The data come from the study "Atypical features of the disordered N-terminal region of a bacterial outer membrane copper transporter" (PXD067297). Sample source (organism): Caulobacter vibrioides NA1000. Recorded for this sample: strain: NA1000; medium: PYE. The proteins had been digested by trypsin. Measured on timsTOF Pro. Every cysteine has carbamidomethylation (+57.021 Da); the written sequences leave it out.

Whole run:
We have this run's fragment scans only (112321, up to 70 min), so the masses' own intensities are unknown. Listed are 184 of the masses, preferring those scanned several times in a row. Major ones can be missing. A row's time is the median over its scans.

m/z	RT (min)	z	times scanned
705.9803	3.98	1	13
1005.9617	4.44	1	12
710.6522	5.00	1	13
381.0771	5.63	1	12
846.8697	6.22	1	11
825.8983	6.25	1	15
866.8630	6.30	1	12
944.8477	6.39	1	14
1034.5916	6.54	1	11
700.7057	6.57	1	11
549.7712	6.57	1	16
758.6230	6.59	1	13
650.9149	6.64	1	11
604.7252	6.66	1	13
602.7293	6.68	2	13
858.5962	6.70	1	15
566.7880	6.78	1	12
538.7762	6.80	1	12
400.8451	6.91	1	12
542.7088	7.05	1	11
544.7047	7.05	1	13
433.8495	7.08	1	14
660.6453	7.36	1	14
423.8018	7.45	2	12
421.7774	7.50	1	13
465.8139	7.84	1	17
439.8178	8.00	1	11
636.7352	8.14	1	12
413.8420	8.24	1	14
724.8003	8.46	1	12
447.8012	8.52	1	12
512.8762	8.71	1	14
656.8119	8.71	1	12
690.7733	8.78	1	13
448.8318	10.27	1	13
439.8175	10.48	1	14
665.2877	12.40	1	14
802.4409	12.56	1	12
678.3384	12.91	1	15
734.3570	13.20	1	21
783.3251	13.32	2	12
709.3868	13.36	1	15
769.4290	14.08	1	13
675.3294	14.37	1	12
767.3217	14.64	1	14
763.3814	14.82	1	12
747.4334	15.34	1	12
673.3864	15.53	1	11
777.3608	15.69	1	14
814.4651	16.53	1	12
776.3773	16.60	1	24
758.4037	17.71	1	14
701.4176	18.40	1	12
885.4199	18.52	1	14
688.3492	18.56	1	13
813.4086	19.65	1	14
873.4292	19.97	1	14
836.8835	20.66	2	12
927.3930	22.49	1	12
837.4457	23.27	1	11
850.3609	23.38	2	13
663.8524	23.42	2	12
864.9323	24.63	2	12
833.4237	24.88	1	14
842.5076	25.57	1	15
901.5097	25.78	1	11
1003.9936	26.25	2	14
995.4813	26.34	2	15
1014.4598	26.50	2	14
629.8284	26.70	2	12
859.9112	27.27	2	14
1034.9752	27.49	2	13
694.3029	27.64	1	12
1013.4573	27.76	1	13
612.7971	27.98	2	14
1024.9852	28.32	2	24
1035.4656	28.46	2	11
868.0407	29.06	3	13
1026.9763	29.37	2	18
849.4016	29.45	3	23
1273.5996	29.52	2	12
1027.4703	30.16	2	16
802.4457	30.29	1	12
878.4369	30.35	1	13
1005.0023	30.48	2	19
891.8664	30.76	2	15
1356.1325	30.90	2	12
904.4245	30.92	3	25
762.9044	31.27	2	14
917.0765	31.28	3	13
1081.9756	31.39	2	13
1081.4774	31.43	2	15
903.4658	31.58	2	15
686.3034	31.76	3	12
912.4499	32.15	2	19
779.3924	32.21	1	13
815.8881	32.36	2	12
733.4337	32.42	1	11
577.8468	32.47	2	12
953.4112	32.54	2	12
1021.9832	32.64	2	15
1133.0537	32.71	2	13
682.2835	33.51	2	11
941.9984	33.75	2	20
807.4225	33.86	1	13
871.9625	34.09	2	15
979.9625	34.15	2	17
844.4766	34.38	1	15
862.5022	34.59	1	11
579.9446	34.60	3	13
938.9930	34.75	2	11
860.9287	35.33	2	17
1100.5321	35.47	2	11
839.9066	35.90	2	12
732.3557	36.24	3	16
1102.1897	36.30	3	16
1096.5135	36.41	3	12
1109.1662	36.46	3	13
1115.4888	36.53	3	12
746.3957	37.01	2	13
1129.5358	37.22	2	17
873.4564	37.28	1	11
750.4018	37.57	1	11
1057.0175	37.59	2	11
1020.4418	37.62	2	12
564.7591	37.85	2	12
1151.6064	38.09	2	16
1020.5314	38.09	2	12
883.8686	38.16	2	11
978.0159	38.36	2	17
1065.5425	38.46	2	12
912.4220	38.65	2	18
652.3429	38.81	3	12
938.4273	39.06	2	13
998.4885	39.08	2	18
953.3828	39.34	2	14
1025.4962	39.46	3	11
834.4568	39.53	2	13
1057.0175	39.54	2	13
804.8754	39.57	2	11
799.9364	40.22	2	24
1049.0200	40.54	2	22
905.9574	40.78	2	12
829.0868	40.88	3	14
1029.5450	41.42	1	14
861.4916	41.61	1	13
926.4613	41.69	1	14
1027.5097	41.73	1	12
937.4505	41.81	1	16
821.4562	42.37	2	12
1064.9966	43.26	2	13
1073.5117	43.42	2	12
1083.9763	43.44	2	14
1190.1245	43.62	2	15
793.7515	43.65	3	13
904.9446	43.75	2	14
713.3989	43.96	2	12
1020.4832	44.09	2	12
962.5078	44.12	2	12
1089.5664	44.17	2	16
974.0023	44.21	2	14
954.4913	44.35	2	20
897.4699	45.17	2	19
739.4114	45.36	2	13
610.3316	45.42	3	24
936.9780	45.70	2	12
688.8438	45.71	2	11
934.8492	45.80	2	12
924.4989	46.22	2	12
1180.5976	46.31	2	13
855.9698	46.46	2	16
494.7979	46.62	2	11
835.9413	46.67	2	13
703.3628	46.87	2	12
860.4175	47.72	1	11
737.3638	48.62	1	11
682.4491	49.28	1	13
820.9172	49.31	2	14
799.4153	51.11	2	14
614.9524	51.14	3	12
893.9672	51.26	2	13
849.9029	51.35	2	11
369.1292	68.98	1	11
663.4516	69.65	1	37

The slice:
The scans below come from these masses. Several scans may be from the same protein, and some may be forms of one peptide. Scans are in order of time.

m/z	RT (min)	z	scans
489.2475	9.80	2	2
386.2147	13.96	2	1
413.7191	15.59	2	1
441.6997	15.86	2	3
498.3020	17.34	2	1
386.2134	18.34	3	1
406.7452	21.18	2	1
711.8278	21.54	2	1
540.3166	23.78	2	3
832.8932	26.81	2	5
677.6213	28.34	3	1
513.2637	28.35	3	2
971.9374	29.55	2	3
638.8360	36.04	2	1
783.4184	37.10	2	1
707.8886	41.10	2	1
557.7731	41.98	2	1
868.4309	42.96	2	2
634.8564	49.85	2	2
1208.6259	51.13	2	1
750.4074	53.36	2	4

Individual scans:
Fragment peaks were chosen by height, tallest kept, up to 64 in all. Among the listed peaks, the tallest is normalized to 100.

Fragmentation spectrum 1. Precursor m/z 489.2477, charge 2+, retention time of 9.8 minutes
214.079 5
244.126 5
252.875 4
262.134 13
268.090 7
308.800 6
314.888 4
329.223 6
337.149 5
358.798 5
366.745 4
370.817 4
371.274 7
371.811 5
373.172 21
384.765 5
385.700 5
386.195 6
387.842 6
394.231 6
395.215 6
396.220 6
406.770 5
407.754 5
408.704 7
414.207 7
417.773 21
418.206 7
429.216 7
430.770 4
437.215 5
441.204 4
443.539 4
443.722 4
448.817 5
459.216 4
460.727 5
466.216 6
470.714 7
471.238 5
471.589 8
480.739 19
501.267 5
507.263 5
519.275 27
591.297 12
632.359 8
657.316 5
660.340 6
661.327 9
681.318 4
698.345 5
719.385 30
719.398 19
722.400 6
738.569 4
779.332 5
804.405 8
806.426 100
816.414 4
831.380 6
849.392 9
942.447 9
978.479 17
Rank 1: GNSSLKEDK 99%
Source protein: Outer membrane protein assembly factor BamA (bamA, A0A0H3C9L0)
Assignments:
y4	519.275
y5	632.359
y6	719.398
y7	806.426
b5	459.216
b8	831.380
y2-H2O	244.126
y3-H2O	373.172
y4-H2O	501.267
b5-H2O	441.204
b7-H2O	698.345
precursor-NH3++	480.739

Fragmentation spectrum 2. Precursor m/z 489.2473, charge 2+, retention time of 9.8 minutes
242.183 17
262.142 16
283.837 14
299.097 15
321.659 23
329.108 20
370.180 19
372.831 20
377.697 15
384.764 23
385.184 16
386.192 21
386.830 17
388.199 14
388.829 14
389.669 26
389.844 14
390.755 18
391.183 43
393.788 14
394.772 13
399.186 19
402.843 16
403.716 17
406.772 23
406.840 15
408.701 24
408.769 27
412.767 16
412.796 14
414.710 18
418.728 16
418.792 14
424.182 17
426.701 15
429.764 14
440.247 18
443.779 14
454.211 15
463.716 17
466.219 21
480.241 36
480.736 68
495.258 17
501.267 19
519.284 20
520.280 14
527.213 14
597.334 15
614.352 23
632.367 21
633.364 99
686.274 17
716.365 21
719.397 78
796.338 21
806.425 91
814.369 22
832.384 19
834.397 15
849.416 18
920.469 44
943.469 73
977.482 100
The same precursor as scan 1 and at about the same time. Recurring here: that scan's y4, y5, y6 and y7.
Rank 1: GNSSLKEDK 99%
Source protein: Outer membrane protein assembly factor BamA (bamA, A0A0H3C9L0)
Assignments:
y2	262.142
y3	391.183
y4	519.284
y5	632.367
y6	719.397
y7	806.425
y7++	403.716
y8	920.469
b7	716.365
y4-H2O	501.267
y5-H2O	614.352
b4-NH3	329.108
b8-NH3	814.369
precursor-H2O++	480.241
precursor-NH3++	480.736

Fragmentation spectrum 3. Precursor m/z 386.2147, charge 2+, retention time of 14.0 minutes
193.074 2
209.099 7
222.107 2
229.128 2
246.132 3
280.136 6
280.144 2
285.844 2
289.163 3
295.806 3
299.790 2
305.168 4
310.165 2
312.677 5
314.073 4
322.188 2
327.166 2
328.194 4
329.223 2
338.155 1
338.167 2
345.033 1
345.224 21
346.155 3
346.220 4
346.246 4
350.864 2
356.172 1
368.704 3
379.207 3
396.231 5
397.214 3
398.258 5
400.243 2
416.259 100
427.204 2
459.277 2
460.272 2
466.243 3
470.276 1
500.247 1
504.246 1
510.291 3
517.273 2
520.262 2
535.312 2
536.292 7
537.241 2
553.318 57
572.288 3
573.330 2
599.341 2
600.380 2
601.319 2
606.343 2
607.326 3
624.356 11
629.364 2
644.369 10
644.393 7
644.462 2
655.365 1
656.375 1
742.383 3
Rank 1: FAHAVAR 40% or FHAAVAR 5% or something unlisted 55%
These differ by one swap of neighbours.
Assignments for the first candidate:
y3	345.224
y4	416.259
y5	553.318
y6	624.356
y6++	312.677
b3	356.172
b4	427.204
y2-NH3	229.128
y3-NH3	328.194
y5-NH3	536.292
y6-NH3	607.326
b3-H2O	338.155
int. AHAV	379.207

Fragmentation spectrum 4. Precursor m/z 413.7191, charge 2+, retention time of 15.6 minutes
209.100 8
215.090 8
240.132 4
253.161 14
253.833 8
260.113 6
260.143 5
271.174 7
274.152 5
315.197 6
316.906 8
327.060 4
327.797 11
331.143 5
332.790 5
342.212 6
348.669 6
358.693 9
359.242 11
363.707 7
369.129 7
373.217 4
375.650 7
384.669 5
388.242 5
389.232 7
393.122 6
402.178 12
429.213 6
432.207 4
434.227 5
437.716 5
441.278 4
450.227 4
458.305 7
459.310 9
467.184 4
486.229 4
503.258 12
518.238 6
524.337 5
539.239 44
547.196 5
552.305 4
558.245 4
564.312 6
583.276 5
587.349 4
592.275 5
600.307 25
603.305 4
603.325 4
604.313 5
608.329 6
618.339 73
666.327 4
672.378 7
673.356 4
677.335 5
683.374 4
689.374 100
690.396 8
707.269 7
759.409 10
Rank 1: HACVAIR 95%
Source protein: NAD/mycothiol-dependent formaldehyde dehydrogenase (CCNA_03124, A0A0H3CBH0)
Assignments:
y3	359.242
y4	458.305
y5	618.339
y6	689.374
b2	209.100
b3	369.129
b5	539.239
y2-NH3	271.174
y3-NH3	342.212
y4-NH3	441.278
int. ACV	331.143
int. ACVA	402.178

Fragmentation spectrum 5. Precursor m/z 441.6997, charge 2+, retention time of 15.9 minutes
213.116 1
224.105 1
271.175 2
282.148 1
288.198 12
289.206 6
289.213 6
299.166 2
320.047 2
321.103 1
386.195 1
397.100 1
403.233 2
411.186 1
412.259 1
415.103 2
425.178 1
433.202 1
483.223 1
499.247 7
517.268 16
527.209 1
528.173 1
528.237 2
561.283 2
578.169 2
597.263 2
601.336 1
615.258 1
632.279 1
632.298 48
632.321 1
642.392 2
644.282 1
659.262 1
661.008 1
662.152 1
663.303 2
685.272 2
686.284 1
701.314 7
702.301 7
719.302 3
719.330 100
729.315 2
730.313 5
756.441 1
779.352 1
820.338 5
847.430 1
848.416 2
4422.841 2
Rank 1: YSDNDLR 99%
Source protein: Outer membrane protein assembly factor BamA (bamA, A0A0H3C9L0)
Assignments:
y2	288.198
y3	403.233
y4	517.268
y5	632.298
y6	719.330
y2-NH3	271.175
y6-H2O	701.314
y6-NH3	702.301
b5-NH3	578.169

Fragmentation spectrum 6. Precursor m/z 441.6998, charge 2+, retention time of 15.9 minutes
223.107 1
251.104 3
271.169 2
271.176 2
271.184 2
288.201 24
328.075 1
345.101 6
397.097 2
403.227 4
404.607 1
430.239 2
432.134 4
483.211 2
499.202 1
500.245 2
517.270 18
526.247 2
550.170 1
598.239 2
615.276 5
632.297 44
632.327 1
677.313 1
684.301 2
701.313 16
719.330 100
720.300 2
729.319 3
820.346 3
Same precursor as scan 5 and at about the same time. The peaks in common include that scan's y2, y3, y4, y5 and y6.
Rank 1: YSDNDLR 99%
Source protein: Outer membrane protein assembly factor BamA (bamA, A0A0H3C9L0)
Assignments:
y2	288.201
y3	403.227
y4	517.270
y5	632.297
y6	719.330
b2	251.104
y2-NH3	271.176
y4-NH3	500.245
y5-NH3	615.276
y6-H2O	701.313
a2	223.107
int. DND	345.101
int. SDND	432.134

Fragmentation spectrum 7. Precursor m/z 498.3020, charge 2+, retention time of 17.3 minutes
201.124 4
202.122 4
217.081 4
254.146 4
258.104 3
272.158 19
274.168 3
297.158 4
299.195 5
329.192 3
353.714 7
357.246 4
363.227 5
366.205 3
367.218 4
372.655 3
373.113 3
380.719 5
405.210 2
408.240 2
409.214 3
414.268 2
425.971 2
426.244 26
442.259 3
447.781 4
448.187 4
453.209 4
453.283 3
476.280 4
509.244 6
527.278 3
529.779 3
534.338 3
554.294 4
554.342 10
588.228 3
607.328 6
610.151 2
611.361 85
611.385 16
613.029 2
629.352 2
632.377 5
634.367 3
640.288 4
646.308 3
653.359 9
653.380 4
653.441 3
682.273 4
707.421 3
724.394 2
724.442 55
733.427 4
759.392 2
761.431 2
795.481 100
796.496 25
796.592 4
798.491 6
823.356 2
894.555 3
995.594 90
Rank 1: TVAIGKPGPR 99%
Source protein: NAD/mycothiol-dependent formaldehyde dehydrogenase (CCNA_03124, A0A0H3CBH0)
Assignments:
y3	329.192
y4	426.244
y5	554.342
y6	611.361
y8	795.481
y9	894.555
y9++	447.781
b2	201.124
b3	272.158
b5	442.259
b8	724.442
y4-NH3	409.214
b3-H2O	254.146
b8-NH3	707.421
b8-H2O++	353.714
a5	414.268
precursor	995.594

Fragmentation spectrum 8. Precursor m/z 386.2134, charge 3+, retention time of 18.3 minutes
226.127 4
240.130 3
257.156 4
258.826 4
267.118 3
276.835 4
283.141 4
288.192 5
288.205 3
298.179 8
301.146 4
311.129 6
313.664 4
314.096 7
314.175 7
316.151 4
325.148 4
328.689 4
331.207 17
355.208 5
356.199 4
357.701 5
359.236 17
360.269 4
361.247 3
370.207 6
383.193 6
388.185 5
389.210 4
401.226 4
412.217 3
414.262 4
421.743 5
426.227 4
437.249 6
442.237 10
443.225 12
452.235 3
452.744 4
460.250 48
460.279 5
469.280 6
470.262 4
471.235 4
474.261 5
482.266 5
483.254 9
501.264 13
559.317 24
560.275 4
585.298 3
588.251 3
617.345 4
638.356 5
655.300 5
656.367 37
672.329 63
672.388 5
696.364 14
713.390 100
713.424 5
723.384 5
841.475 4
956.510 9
Rank 1: SIDKGPVEGVR 99%
Source protein: Phosphonates transport system permease protein phnE (CCNA_00368, A0A0H3C553)
Assignments:
y3	331.207
y4	460.250
y5	559.317
y6	656.367
y6++	328.689
y7	713.390
y8	841.475
y9	956.510
b3	316.151
b5	501.264
y2-NH3	257.156
y3-NH3	314.175
y4-H2O	442.237
y4-NH3	443.225
y6-H2O	638.356
y7-NH3	696.364
b4-H2O	426.227
b5-H2O	483.254
int. GPVE	383.193

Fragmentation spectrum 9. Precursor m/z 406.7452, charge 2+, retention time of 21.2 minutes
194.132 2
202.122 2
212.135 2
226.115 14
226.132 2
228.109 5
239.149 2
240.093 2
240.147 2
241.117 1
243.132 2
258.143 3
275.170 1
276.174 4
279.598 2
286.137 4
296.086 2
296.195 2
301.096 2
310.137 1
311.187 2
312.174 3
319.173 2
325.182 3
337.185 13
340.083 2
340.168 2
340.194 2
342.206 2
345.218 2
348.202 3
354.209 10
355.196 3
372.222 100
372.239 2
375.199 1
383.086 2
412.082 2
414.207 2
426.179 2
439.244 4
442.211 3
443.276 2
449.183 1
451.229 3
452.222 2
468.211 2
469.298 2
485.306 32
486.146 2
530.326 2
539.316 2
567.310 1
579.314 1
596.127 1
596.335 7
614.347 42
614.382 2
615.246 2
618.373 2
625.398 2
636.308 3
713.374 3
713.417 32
Rank 1: VVELPQK 99%
Source protein: Outer membrane protein assembly factor BamA (bamA, A0A0H3C9L0)
Assignments:
y2	275.170
y3	372.222
y4	485.306
y5	614.347
y6	713.417
y2-NH3	258.143
y3-H2O	354.209
y3-NH3	355.196
y5-H2O	596.335
y6-H2O++	348.202
int. PQ	226.115
int. EL	243.132

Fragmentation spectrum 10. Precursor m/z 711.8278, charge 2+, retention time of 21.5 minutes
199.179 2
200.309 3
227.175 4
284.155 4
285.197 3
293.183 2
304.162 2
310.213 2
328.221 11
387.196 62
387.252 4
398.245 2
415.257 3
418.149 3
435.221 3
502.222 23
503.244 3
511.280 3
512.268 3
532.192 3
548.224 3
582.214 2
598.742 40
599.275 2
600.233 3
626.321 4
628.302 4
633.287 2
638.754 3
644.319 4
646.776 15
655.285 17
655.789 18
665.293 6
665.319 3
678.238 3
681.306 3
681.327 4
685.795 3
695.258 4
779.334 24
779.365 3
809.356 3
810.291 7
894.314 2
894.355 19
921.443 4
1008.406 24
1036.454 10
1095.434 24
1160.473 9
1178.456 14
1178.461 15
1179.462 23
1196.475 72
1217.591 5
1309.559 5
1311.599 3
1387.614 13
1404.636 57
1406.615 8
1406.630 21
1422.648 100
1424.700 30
Rank 1: ILTSNDNYDPDR 99%
Source protein: Outer membrane protein assembly factor BamA (bamA, A0A0H3C9L0)
Assignments:
y3	387.196
y4	502.222
y5	665.293
y6	779.334
y7	894.355
y8	1008.406
y9	1095.434
y9++	548.224
y10	1196.475
y10++	598.742
y11	1309.559
y11++	655.285
b2	227.175
b3	328.221
b4	415.257
b6	644.319
b8	921.443
b9	1036.454
y10-H2O	1178.461
y10-NH3	1179.462
y11-NH3++	646.776
b3-H2O	310.213
b5-H2O	511.280
b5-NH3	512.268
b6-H2O	626.321
a2	199.179
precursor	1422.648
y11++ isotope	655.789

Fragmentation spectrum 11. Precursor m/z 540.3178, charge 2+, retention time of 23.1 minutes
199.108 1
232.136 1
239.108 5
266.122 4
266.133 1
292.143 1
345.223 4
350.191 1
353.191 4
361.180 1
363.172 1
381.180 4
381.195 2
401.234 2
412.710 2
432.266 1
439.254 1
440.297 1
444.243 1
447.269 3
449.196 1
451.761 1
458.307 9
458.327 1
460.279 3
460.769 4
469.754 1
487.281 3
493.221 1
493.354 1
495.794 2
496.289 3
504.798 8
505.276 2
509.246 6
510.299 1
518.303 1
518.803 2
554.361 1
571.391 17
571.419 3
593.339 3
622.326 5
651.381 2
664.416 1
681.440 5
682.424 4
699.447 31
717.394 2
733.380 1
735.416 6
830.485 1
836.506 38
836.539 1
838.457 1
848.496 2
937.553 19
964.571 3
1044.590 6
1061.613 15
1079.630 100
Rank 1: AATHQLLIGR 99%
Source protein: Alpha/beta hydrolase family protein (CCNA_03409, A0A0H3CD12)
Assignments:
y2	232.136
y3	345.223
y4	458.307
y5	571.391
y6	699.447
y7	836.506
y8	937.553
y9++	504.798
b5	509.246
b6	622.326
b7	735.416
b8	848.496
y4-H2O	440.297
y5-NH3	554.361
y6-NH3	682.424
y8-H2O++	460.279
y8-NH3++	460.769
y9-H2O++	495.794
y9-NH3++	496.289
b4-H2O	363.172
b7-H2O	717.394
b8-H2O	830.485
precursor	1079.630
int. HQ	266.122

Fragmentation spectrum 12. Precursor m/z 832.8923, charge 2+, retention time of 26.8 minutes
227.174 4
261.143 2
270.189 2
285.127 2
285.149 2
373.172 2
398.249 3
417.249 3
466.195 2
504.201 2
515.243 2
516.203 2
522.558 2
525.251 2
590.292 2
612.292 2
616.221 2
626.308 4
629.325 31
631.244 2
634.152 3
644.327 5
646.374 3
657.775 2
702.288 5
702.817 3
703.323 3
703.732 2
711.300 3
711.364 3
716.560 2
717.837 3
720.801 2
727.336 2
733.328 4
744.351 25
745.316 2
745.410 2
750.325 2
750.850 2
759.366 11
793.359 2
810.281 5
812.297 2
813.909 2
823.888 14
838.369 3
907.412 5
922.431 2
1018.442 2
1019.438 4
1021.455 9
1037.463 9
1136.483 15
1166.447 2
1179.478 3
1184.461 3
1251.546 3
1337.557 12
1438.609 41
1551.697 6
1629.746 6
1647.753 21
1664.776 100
Against scan 10, the neutral mass is about 242.13 Da heavier. Shared peaks include scan 10's b2 and b6. Moved by the same mass: that scan's y3 to 629.325 (y5 here), y4 to 744.351 (y6 here), y5 to 907.412 (y7 here), y6 to 1021.455 (y8 here), y7 to 1136.483 (y9 here).
Rank 1: ILTSNDNYDPDRIE 99%
Source protein: Outer membrane protein assembly factor BamA (bamA, A0A0H3C9L0)
Assignments:
y2	261.143
y3	417.249
y5	629.325
y6	744.351
y7	907.412
y8	1021.455
y9	1136.483
y11	1337.557
y12	1438.609
y13	1551.697
b2	227.174
b6	644.327
b12++	702.817
b13++	759.366
y4-NH3	515.243
y5-NH3	612.292
y6-NH3	727.336
y12-NH3++	711.300
b6-H2O	626.308
b9-H2O	1018.442
b9-NH3	1019.438
b13-NH3++	750.850
precursor-H2O++	823.888
precursor	1664.776
b12++ isotope	703.323

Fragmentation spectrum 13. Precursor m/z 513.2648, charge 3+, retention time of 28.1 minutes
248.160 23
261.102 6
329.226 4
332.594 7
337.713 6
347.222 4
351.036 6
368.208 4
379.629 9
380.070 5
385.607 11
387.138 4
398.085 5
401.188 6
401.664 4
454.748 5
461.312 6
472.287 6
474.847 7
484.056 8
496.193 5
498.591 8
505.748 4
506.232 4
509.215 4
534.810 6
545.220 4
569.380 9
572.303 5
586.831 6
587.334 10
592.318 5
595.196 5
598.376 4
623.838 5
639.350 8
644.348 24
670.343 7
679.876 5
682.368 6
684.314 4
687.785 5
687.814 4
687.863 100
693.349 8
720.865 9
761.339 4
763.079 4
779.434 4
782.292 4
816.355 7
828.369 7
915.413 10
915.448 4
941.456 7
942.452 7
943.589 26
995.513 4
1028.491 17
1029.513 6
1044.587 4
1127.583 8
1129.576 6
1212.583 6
Rank 1: YSDNDLRDVIVTK 99%
Source protein: Outer membrane protein assembly factor BamA (bamA, A0A0H3C9L0)
Assignments:
y2	248.160
y3	347.222
y6++	337.713
y8	943.589
y10++	586.831
y11++	644.348
y12++	687.863
b5	595.196

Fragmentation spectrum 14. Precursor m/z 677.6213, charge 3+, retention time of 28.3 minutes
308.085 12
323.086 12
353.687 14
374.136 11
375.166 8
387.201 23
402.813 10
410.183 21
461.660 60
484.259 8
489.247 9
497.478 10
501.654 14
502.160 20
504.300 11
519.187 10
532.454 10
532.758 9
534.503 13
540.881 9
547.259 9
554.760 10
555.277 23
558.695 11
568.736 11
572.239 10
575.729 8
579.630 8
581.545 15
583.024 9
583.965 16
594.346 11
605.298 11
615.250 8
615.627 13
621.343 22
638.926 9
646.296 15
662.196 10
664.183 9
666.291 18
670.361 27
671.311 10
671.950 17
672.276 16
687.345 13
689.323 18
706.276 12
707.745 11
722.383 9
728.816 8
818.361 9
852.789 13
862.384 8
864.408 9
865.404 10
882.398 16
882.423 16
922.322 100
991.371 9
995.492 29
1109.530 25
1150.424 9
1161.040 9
Rank 1: VGDHVITCLNPYCGHCE 85% or something unlisted 15%
Source protein: NAD/mycothiol-dependent formaldehyde dehydrogenase (CCNA_03124, A0A0H3CBH0)
Assignments:
y2	308.085
y5	662.196
y7	922.322
y7++	461.660
b6	621.343
b7	722.383
b8	882.423
b9	995.492
b10	1109.530
b10++	555.277
b15++	862.384
b8-H2O	864.408
b9-H2O++	489.247
precursor-NH3+++	671.950
int. ITC	375.166

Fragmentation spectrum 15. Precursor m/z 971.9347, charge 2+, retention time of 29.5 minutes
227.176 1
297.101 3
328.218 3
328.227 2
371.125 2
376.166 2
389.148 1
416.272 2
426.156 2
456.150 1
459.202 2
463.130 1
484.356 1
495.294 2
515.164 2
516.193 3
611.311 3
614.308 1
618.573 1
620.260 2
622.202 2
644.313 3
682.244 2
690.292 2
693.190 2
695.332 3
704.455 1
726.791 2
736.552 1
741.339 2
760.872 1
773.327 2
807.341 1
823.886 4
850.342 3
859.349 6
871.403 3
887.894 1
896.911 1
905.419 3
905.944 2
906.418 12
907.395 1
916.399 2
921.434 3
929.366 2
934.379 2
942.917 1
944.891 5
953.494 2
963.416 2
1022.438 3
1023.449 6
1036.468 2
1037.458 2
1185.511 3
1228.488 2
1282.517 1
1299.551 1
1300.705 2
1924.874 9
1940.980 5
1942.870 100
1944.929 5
Relative to scan 12, the neutral mass is about 278.08 Da heavier. Recurring here: scan 12's b2 and b6. Moved by the same mass: scan 12's y3 to 695.332 (y5 here), y6 to 1022.438 (y8 here), y7 to 1185.511 (y9 here), y8 to 1299.551 (y10 here).
Rank 1: ILTSNDNYDPDRIEYD 99%
Source protein: Outer membrane protein assembly factor BamA (bamA, A0A0H3C9L0)
Assignments:
y3	426.156
y5	695.332
y8	1022.438
y9	1185.511
y10	1299.551
b2	227.176
b3	328.227
b6	644.313
b8	921.434
b9	1036.468
b14++	823.886
b15++	905.419
y10-NH3	1282.517
y14-NH3++	850.342
b7-NH3	741.339
b15-NH3++	896.911
precursor-NH3++	963.416
precursor	1942.870

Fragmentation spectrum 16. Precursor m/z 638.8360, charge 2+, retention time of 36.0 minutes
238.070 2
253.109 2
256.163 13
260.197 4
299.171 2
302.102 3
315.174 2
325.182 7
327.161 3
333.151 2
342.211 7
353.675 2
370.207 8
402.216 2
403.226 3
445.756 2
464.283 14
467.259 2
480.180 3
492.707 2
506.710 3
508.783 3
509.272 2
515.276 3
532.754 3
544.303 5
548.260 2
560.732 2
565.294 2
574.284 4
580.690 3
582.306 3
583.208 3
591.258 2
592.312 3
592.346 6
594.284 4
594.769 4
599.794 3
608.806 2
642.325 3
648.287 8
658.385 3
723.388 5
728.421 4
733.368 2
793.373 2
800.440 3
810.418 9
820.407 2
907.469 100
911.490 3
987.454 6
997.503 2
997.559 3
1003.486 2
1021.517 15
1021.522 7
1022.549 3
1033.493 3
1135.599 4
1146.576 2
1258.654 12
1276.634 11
Rank 1: AALNPSMQGFIK 99%
Source protein: Alpha/beta hydrolase family protein (CCNA_03409, A0A0H3CD12)
Assignments:
y2	260.197
y4	464.283
y5	592.346
y6	723.388
y7	810.418
y8	907.469
y9	1021.517
b3	256.163
b4	370.207
b5	467.259
y9-H2O	1003.486
a4	342.211
int. ALN	299.171

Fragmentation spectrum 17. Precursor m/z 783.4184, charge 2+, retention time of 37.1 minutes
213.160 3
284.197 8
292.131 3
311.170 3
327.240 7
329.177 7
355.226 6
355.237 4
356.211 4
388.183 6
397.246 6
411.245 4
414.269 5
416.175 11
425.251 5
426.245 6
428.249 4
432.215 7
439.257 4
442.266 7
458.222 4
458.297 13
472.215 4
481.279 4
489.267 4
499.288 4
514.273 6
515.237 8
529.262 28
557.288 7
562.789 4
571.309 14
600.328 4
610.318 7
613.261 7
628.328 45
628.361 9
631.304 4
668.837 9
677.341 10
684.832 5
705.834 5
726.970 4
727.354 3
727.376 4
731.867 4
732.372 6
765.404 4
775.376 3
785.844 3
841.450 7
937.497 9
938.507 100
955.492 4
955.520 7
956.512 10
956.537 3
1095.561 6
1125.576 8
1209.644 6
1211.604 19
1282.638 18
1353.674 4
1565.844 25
Rank 1: LVAASGEPGPYVLVGH 99%
Source protein: Alpha/beta hydrolase family protein (CCNA_03409, A0A0H3CD12)
Assignments:
y4	425.251
y8	841.450
y9	938.507
y11++	562.789
y12	1211.604
y13	1282.638
y14	1353.674
y14++	677.341
b2	213.160
b3	284.197
b4	355.237
b5	442.266
b6	499.288
b7	628.328
b6-H2O	481.279
b7-H2O	610.318
a4	327.240
a5	414.269

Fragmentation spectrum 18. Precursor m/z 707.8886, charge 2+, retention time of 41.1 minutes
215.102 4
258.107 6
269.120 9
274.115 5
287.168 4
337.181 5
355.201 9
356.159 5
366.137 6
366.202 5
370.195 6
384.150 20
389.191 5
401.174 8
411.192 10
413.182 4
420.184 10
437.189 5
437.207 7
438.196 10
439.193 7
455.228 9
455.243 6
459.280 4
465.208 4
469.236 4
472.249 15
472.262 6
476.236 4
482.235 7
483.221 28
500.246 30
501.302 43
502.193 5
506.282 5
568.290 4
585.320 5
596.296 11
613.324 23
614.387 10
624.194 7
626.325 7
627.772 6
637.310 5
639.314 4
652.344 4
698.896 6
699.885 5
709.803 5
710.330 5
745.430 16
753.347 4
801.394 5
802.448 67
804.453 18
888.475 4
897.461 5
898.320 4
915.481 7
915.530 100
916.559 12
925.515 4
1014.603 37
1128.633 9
Rank 1: GGTANVIGMIPVGTK 99%
Source protein: NAD/mycothiol-dependent formaldehyde dehydrogenase (CCNA_03124, A0A0H3CBH0)
Assignments:
y5	501.302
y6	614.387
y7	745.430
y8	802.448
y9	915.530
y10	1014.603
y11	1128.633
b5	401.174
b6	500.246
b7	613.324
b9	801.394
y3-H2O	287.168
b4-H2O	269.120
b5-NH3	384.150
b6-H2O	482.235
b6-NH3	483.221
b7-NH3	596.296
b8-H2O	652.344
b10-NH3	897.461
a6	472.249
precursor-H2O++	698.896

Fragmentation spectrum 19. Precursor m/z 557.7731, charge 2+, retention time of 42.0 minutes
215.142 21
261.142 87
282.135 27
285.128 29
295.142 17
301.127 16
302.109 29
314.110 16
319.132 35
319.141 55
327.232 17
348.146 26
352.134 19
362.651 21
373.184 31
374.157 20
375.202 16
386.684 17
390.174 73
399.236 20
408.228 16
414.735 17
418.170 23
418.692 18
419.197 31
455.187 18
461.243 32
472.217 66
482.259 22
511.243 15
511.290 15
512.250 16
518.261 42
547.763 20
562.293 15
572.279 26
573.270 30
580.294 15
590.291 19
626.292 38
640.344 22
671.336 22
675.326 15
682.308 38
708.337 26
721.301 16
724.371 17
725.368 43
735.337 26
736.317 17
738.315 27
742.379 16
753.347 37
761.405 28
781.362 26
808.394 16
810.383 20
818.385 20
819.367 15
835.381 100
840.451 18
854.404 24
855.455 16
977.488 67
Rank 1: NGFAVTYTLE 99%
Source protein: Outer membrane protein assembly factor BamA (bamA, A0A0H3C9L0)
Assignments:
y2	261.142
y5	626.292
y6	725.368
b3	319.141
b4	390.174
b6	590.291
b7	753.347
b8	854.404
b3-H2O	301.127
b3-NH3	302.109
b5-NH3	472.217
b6-H2O	572.279
b6-NH3	573.270
b7-H2O	735.337
b7-NH3	736.317
a6	562.293
int. GFAV	375.202

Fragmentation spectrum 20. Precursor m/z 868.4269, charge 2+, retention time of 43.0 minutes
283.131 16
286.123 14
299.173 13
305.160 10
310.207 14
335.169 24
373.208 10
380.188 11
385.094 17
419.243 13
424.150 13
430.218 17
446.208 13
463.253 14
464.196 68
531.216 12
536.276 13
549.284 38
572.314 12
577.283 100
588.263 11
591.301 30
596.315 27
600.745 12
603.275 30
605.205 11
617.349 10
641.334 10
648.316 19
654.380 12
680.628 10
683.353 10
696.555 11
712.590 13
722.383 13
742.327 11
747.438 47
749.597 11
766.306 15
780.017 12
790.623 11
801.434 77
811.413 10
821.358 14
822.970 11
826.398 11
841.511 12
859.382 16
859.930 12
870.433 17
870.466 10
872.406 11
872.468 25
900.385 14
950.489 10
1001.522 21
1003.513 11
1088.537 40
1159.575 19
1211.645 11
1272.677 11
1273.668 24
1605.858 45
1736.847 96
Rank 1: FGGAMLASEAPIELSDK 45% or FGGAMLASEAPIEISDK 45%
Mass alone cannot separate the I and L versions.
Source protein: Flagellar motor switch protein FliN (fliN, Q03593)
Assignments for the first candidate:
y5	591.301
y7	801.434
y8	872.468
y9	1001.522
y10	1088.537
y11	1159.575
y12	1272.677
b5	464.196
b6	577.283
b7	648.316
a6	549.284
precursor-NH3++	859.930

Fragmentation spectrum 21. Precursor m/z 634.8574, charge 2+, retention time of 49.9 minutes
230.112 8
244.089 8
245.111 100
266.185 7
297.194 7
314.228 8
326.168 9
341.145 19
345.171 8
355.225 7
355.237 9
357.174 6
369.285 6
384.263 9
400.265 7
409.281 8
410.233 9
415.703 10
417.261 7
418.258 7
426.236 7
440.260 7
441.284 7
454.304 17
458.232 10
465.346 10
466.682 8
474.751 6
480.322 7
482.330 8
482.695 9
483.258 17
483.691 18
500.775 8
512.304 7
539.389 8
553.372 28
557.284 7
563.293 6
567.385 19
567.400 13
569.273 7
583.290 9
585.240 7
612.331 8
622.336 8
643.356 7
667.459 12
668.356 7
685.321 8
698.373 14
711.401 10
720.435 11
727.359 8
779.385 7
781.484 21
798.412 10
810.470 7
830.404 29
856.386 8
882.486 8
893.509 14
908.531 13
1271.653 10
Rank 1: IAGLVLVDAATPE 85% or something unlisted 15%
Source protein: Alpha/beta hydrolase family protein (CCNA_03409, A0A0H3CD12)
Assignments:
y2	245.111
b4	355.237
b5	454.304
b6	567.385
b8	781.484
y6-H2O	585.240

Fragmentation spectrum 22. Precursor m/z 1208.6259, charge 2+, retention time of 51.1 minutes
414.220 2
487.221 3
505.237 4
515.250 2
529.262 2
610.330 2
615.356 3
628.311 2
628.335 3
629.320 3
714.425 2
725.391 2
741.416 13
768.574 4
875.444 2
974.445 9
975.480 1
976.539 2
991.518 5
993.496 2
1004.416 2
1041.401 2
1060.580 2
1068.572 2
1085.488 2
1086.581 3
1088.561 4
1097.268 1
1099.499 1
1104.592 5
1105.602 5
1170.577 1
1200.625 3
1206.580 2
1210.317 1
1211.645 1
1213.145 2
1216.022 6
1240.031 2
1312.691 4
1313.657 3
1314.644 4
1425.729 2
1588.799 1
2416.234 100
Rank 1: IEQGTVLSYLPIQPGDTVDSQR 90%
Source protein: Outer membrane protein assembly factor BamA (bamA, A0A0H3C9L0)
Assignments:
y4	505.237
y9	974.445
y13	1425.729
y14	1588.799
b5	529.262
b6	628.335
b7	741.416
b9	991.518
b10	1104.592
y4-H2O	487.221
y10-NH3	1085.488
b10-H2O	1086.581
precursor	2416.234
b10 isotope	1105.602

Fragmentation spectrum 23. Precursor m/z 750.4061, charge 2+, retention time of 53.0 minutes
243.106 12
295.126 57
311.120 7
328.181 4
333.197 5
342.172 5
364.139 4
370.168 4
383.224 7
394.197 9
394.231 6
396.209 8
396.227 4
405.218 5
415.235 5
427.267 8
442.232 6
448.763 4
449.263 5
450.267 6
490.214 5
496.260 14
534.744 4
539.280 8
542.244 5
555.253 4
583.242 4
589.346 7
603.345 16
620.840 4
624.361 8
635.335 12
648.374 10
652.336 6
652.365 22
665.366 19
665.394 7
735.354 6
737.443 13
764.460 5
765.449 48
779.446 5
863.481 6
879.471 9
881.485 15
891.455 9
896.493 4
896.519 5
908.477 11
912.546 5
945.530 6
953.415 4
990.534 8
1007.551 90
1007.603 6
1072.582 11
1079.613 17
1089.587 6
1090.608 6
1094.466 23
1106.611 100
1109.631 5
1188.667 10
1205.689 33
Rank 1: VVENPIINQVVFE 99%
Source protein: Outer membrane protein assembly factor BamA (bamA, A0A0H3C9L0)
Assignments:
y2	295.126
y3	394.197
y6	735.354
b3	328.181
b4	442.232
b5	539.280
b6	652.365
b7	765.449
b9	1007.551
b10	1106.611
b11	1205.689
b6-NH3	635.335
b9-NH3	990.534
b10-NH3	1089.587
b11-NH3	1188.667
int. PIINQV	665.394

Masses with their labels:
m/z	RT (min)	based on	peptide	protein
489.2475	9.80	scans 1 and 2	GNSSLKEDK	bamA
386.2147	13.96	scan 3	FAHAVAR (only a guess)	-
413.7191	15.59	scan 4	HACVAIR	NAD/mycothiol-dependent formaldehyde dehydrogenase (A0A0H3CBH0)
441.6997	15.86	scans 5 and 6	YSDNDLR	bamA
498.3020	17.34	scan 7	TVAIGKPGPR	NAD/mycothiol-dependent formaldehyde dehydrogenase (A0A0H3CBH0)
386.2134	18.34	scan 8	SIDKGPVEGVR	Phosphonates transport system permease protein phnE (A0A0H3C553)
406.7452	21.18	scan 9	VVELPQK	bamA
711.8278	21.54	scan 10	ILTSNDNYDPDR	bamA
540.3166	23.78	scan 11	AATHQLLIGR	Alpha/beta hydrolase family protein (A0A0H3CD12)
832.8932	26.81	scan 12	ILTSNDNYDPDRIE	bamA
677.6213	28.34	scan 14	VGDHVITCLNPYCGHCE	NAD/mycothiol-dependent formaldehyde dehydrogenase (A0A0H3CBH0)
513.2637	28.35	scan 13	YSDNDLRDVIVTK	bamA
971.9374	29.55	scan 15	ILTSNDNYDPDRIEYD	bamA
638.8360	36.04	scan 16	AALNPSMQGFIK	Alpha/beta hydrolase family protein (A0A0H3CD12)
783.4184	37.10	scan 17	LVAASGEPGPYVLVGH	Alpha/beta hydrolase family protein (A0A0H3CD12)
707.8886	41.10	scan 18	GGTANVIGMIPVGTK	NAD/mycothiol-dependent formaldehyde dehydrogenase (A0A0H3CBH0)
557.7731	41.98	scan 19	NGFAVTYTLE	bamA
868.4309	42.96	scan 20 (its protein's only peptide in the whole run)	FGGAMLASEAPIELSDK (I or L uncertain)	fliN (rests on one peptide)
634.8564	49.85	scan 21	IAGLVLVDAATPE	Alpha/beta hydrolase family protein (A0A0H3CD12)
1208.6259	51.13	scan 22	IEQGTVLSYLPIQPGDTVDSQR	bamA
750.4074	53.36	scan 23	VVENPIINQVVFE	bamA

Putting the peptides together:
- Scans 1, 2, 5, 6, 9, 10, 12, 13, 15, 19, 22 and 23: 10 peptides of Outer membrane protein assembly factor BamA (bamA, A0A0H3C9L0). These scans cover residues 55-76, 106-127, 170-176, 203-215, 222-237 and 267-276 of its 787 residues.
- Scans 4, 7, 14 and 18: 4 peptides of NAD/mycothiol-dependent formaldehyde dehydrogenase (CCNA_03124, A0A0H3CBH0). These scans cover residues 17-26, 77-93, 148-154 and 277-291 of its 366 residues.
- Scans 11, 16, 17 and 21: 4 peptides of Alpha/beta hydrolase family protein (CCNA_03409, A0A0H3CD12). These scans cover residues 118-133, 151-175 and 289-298 of its 318 residues.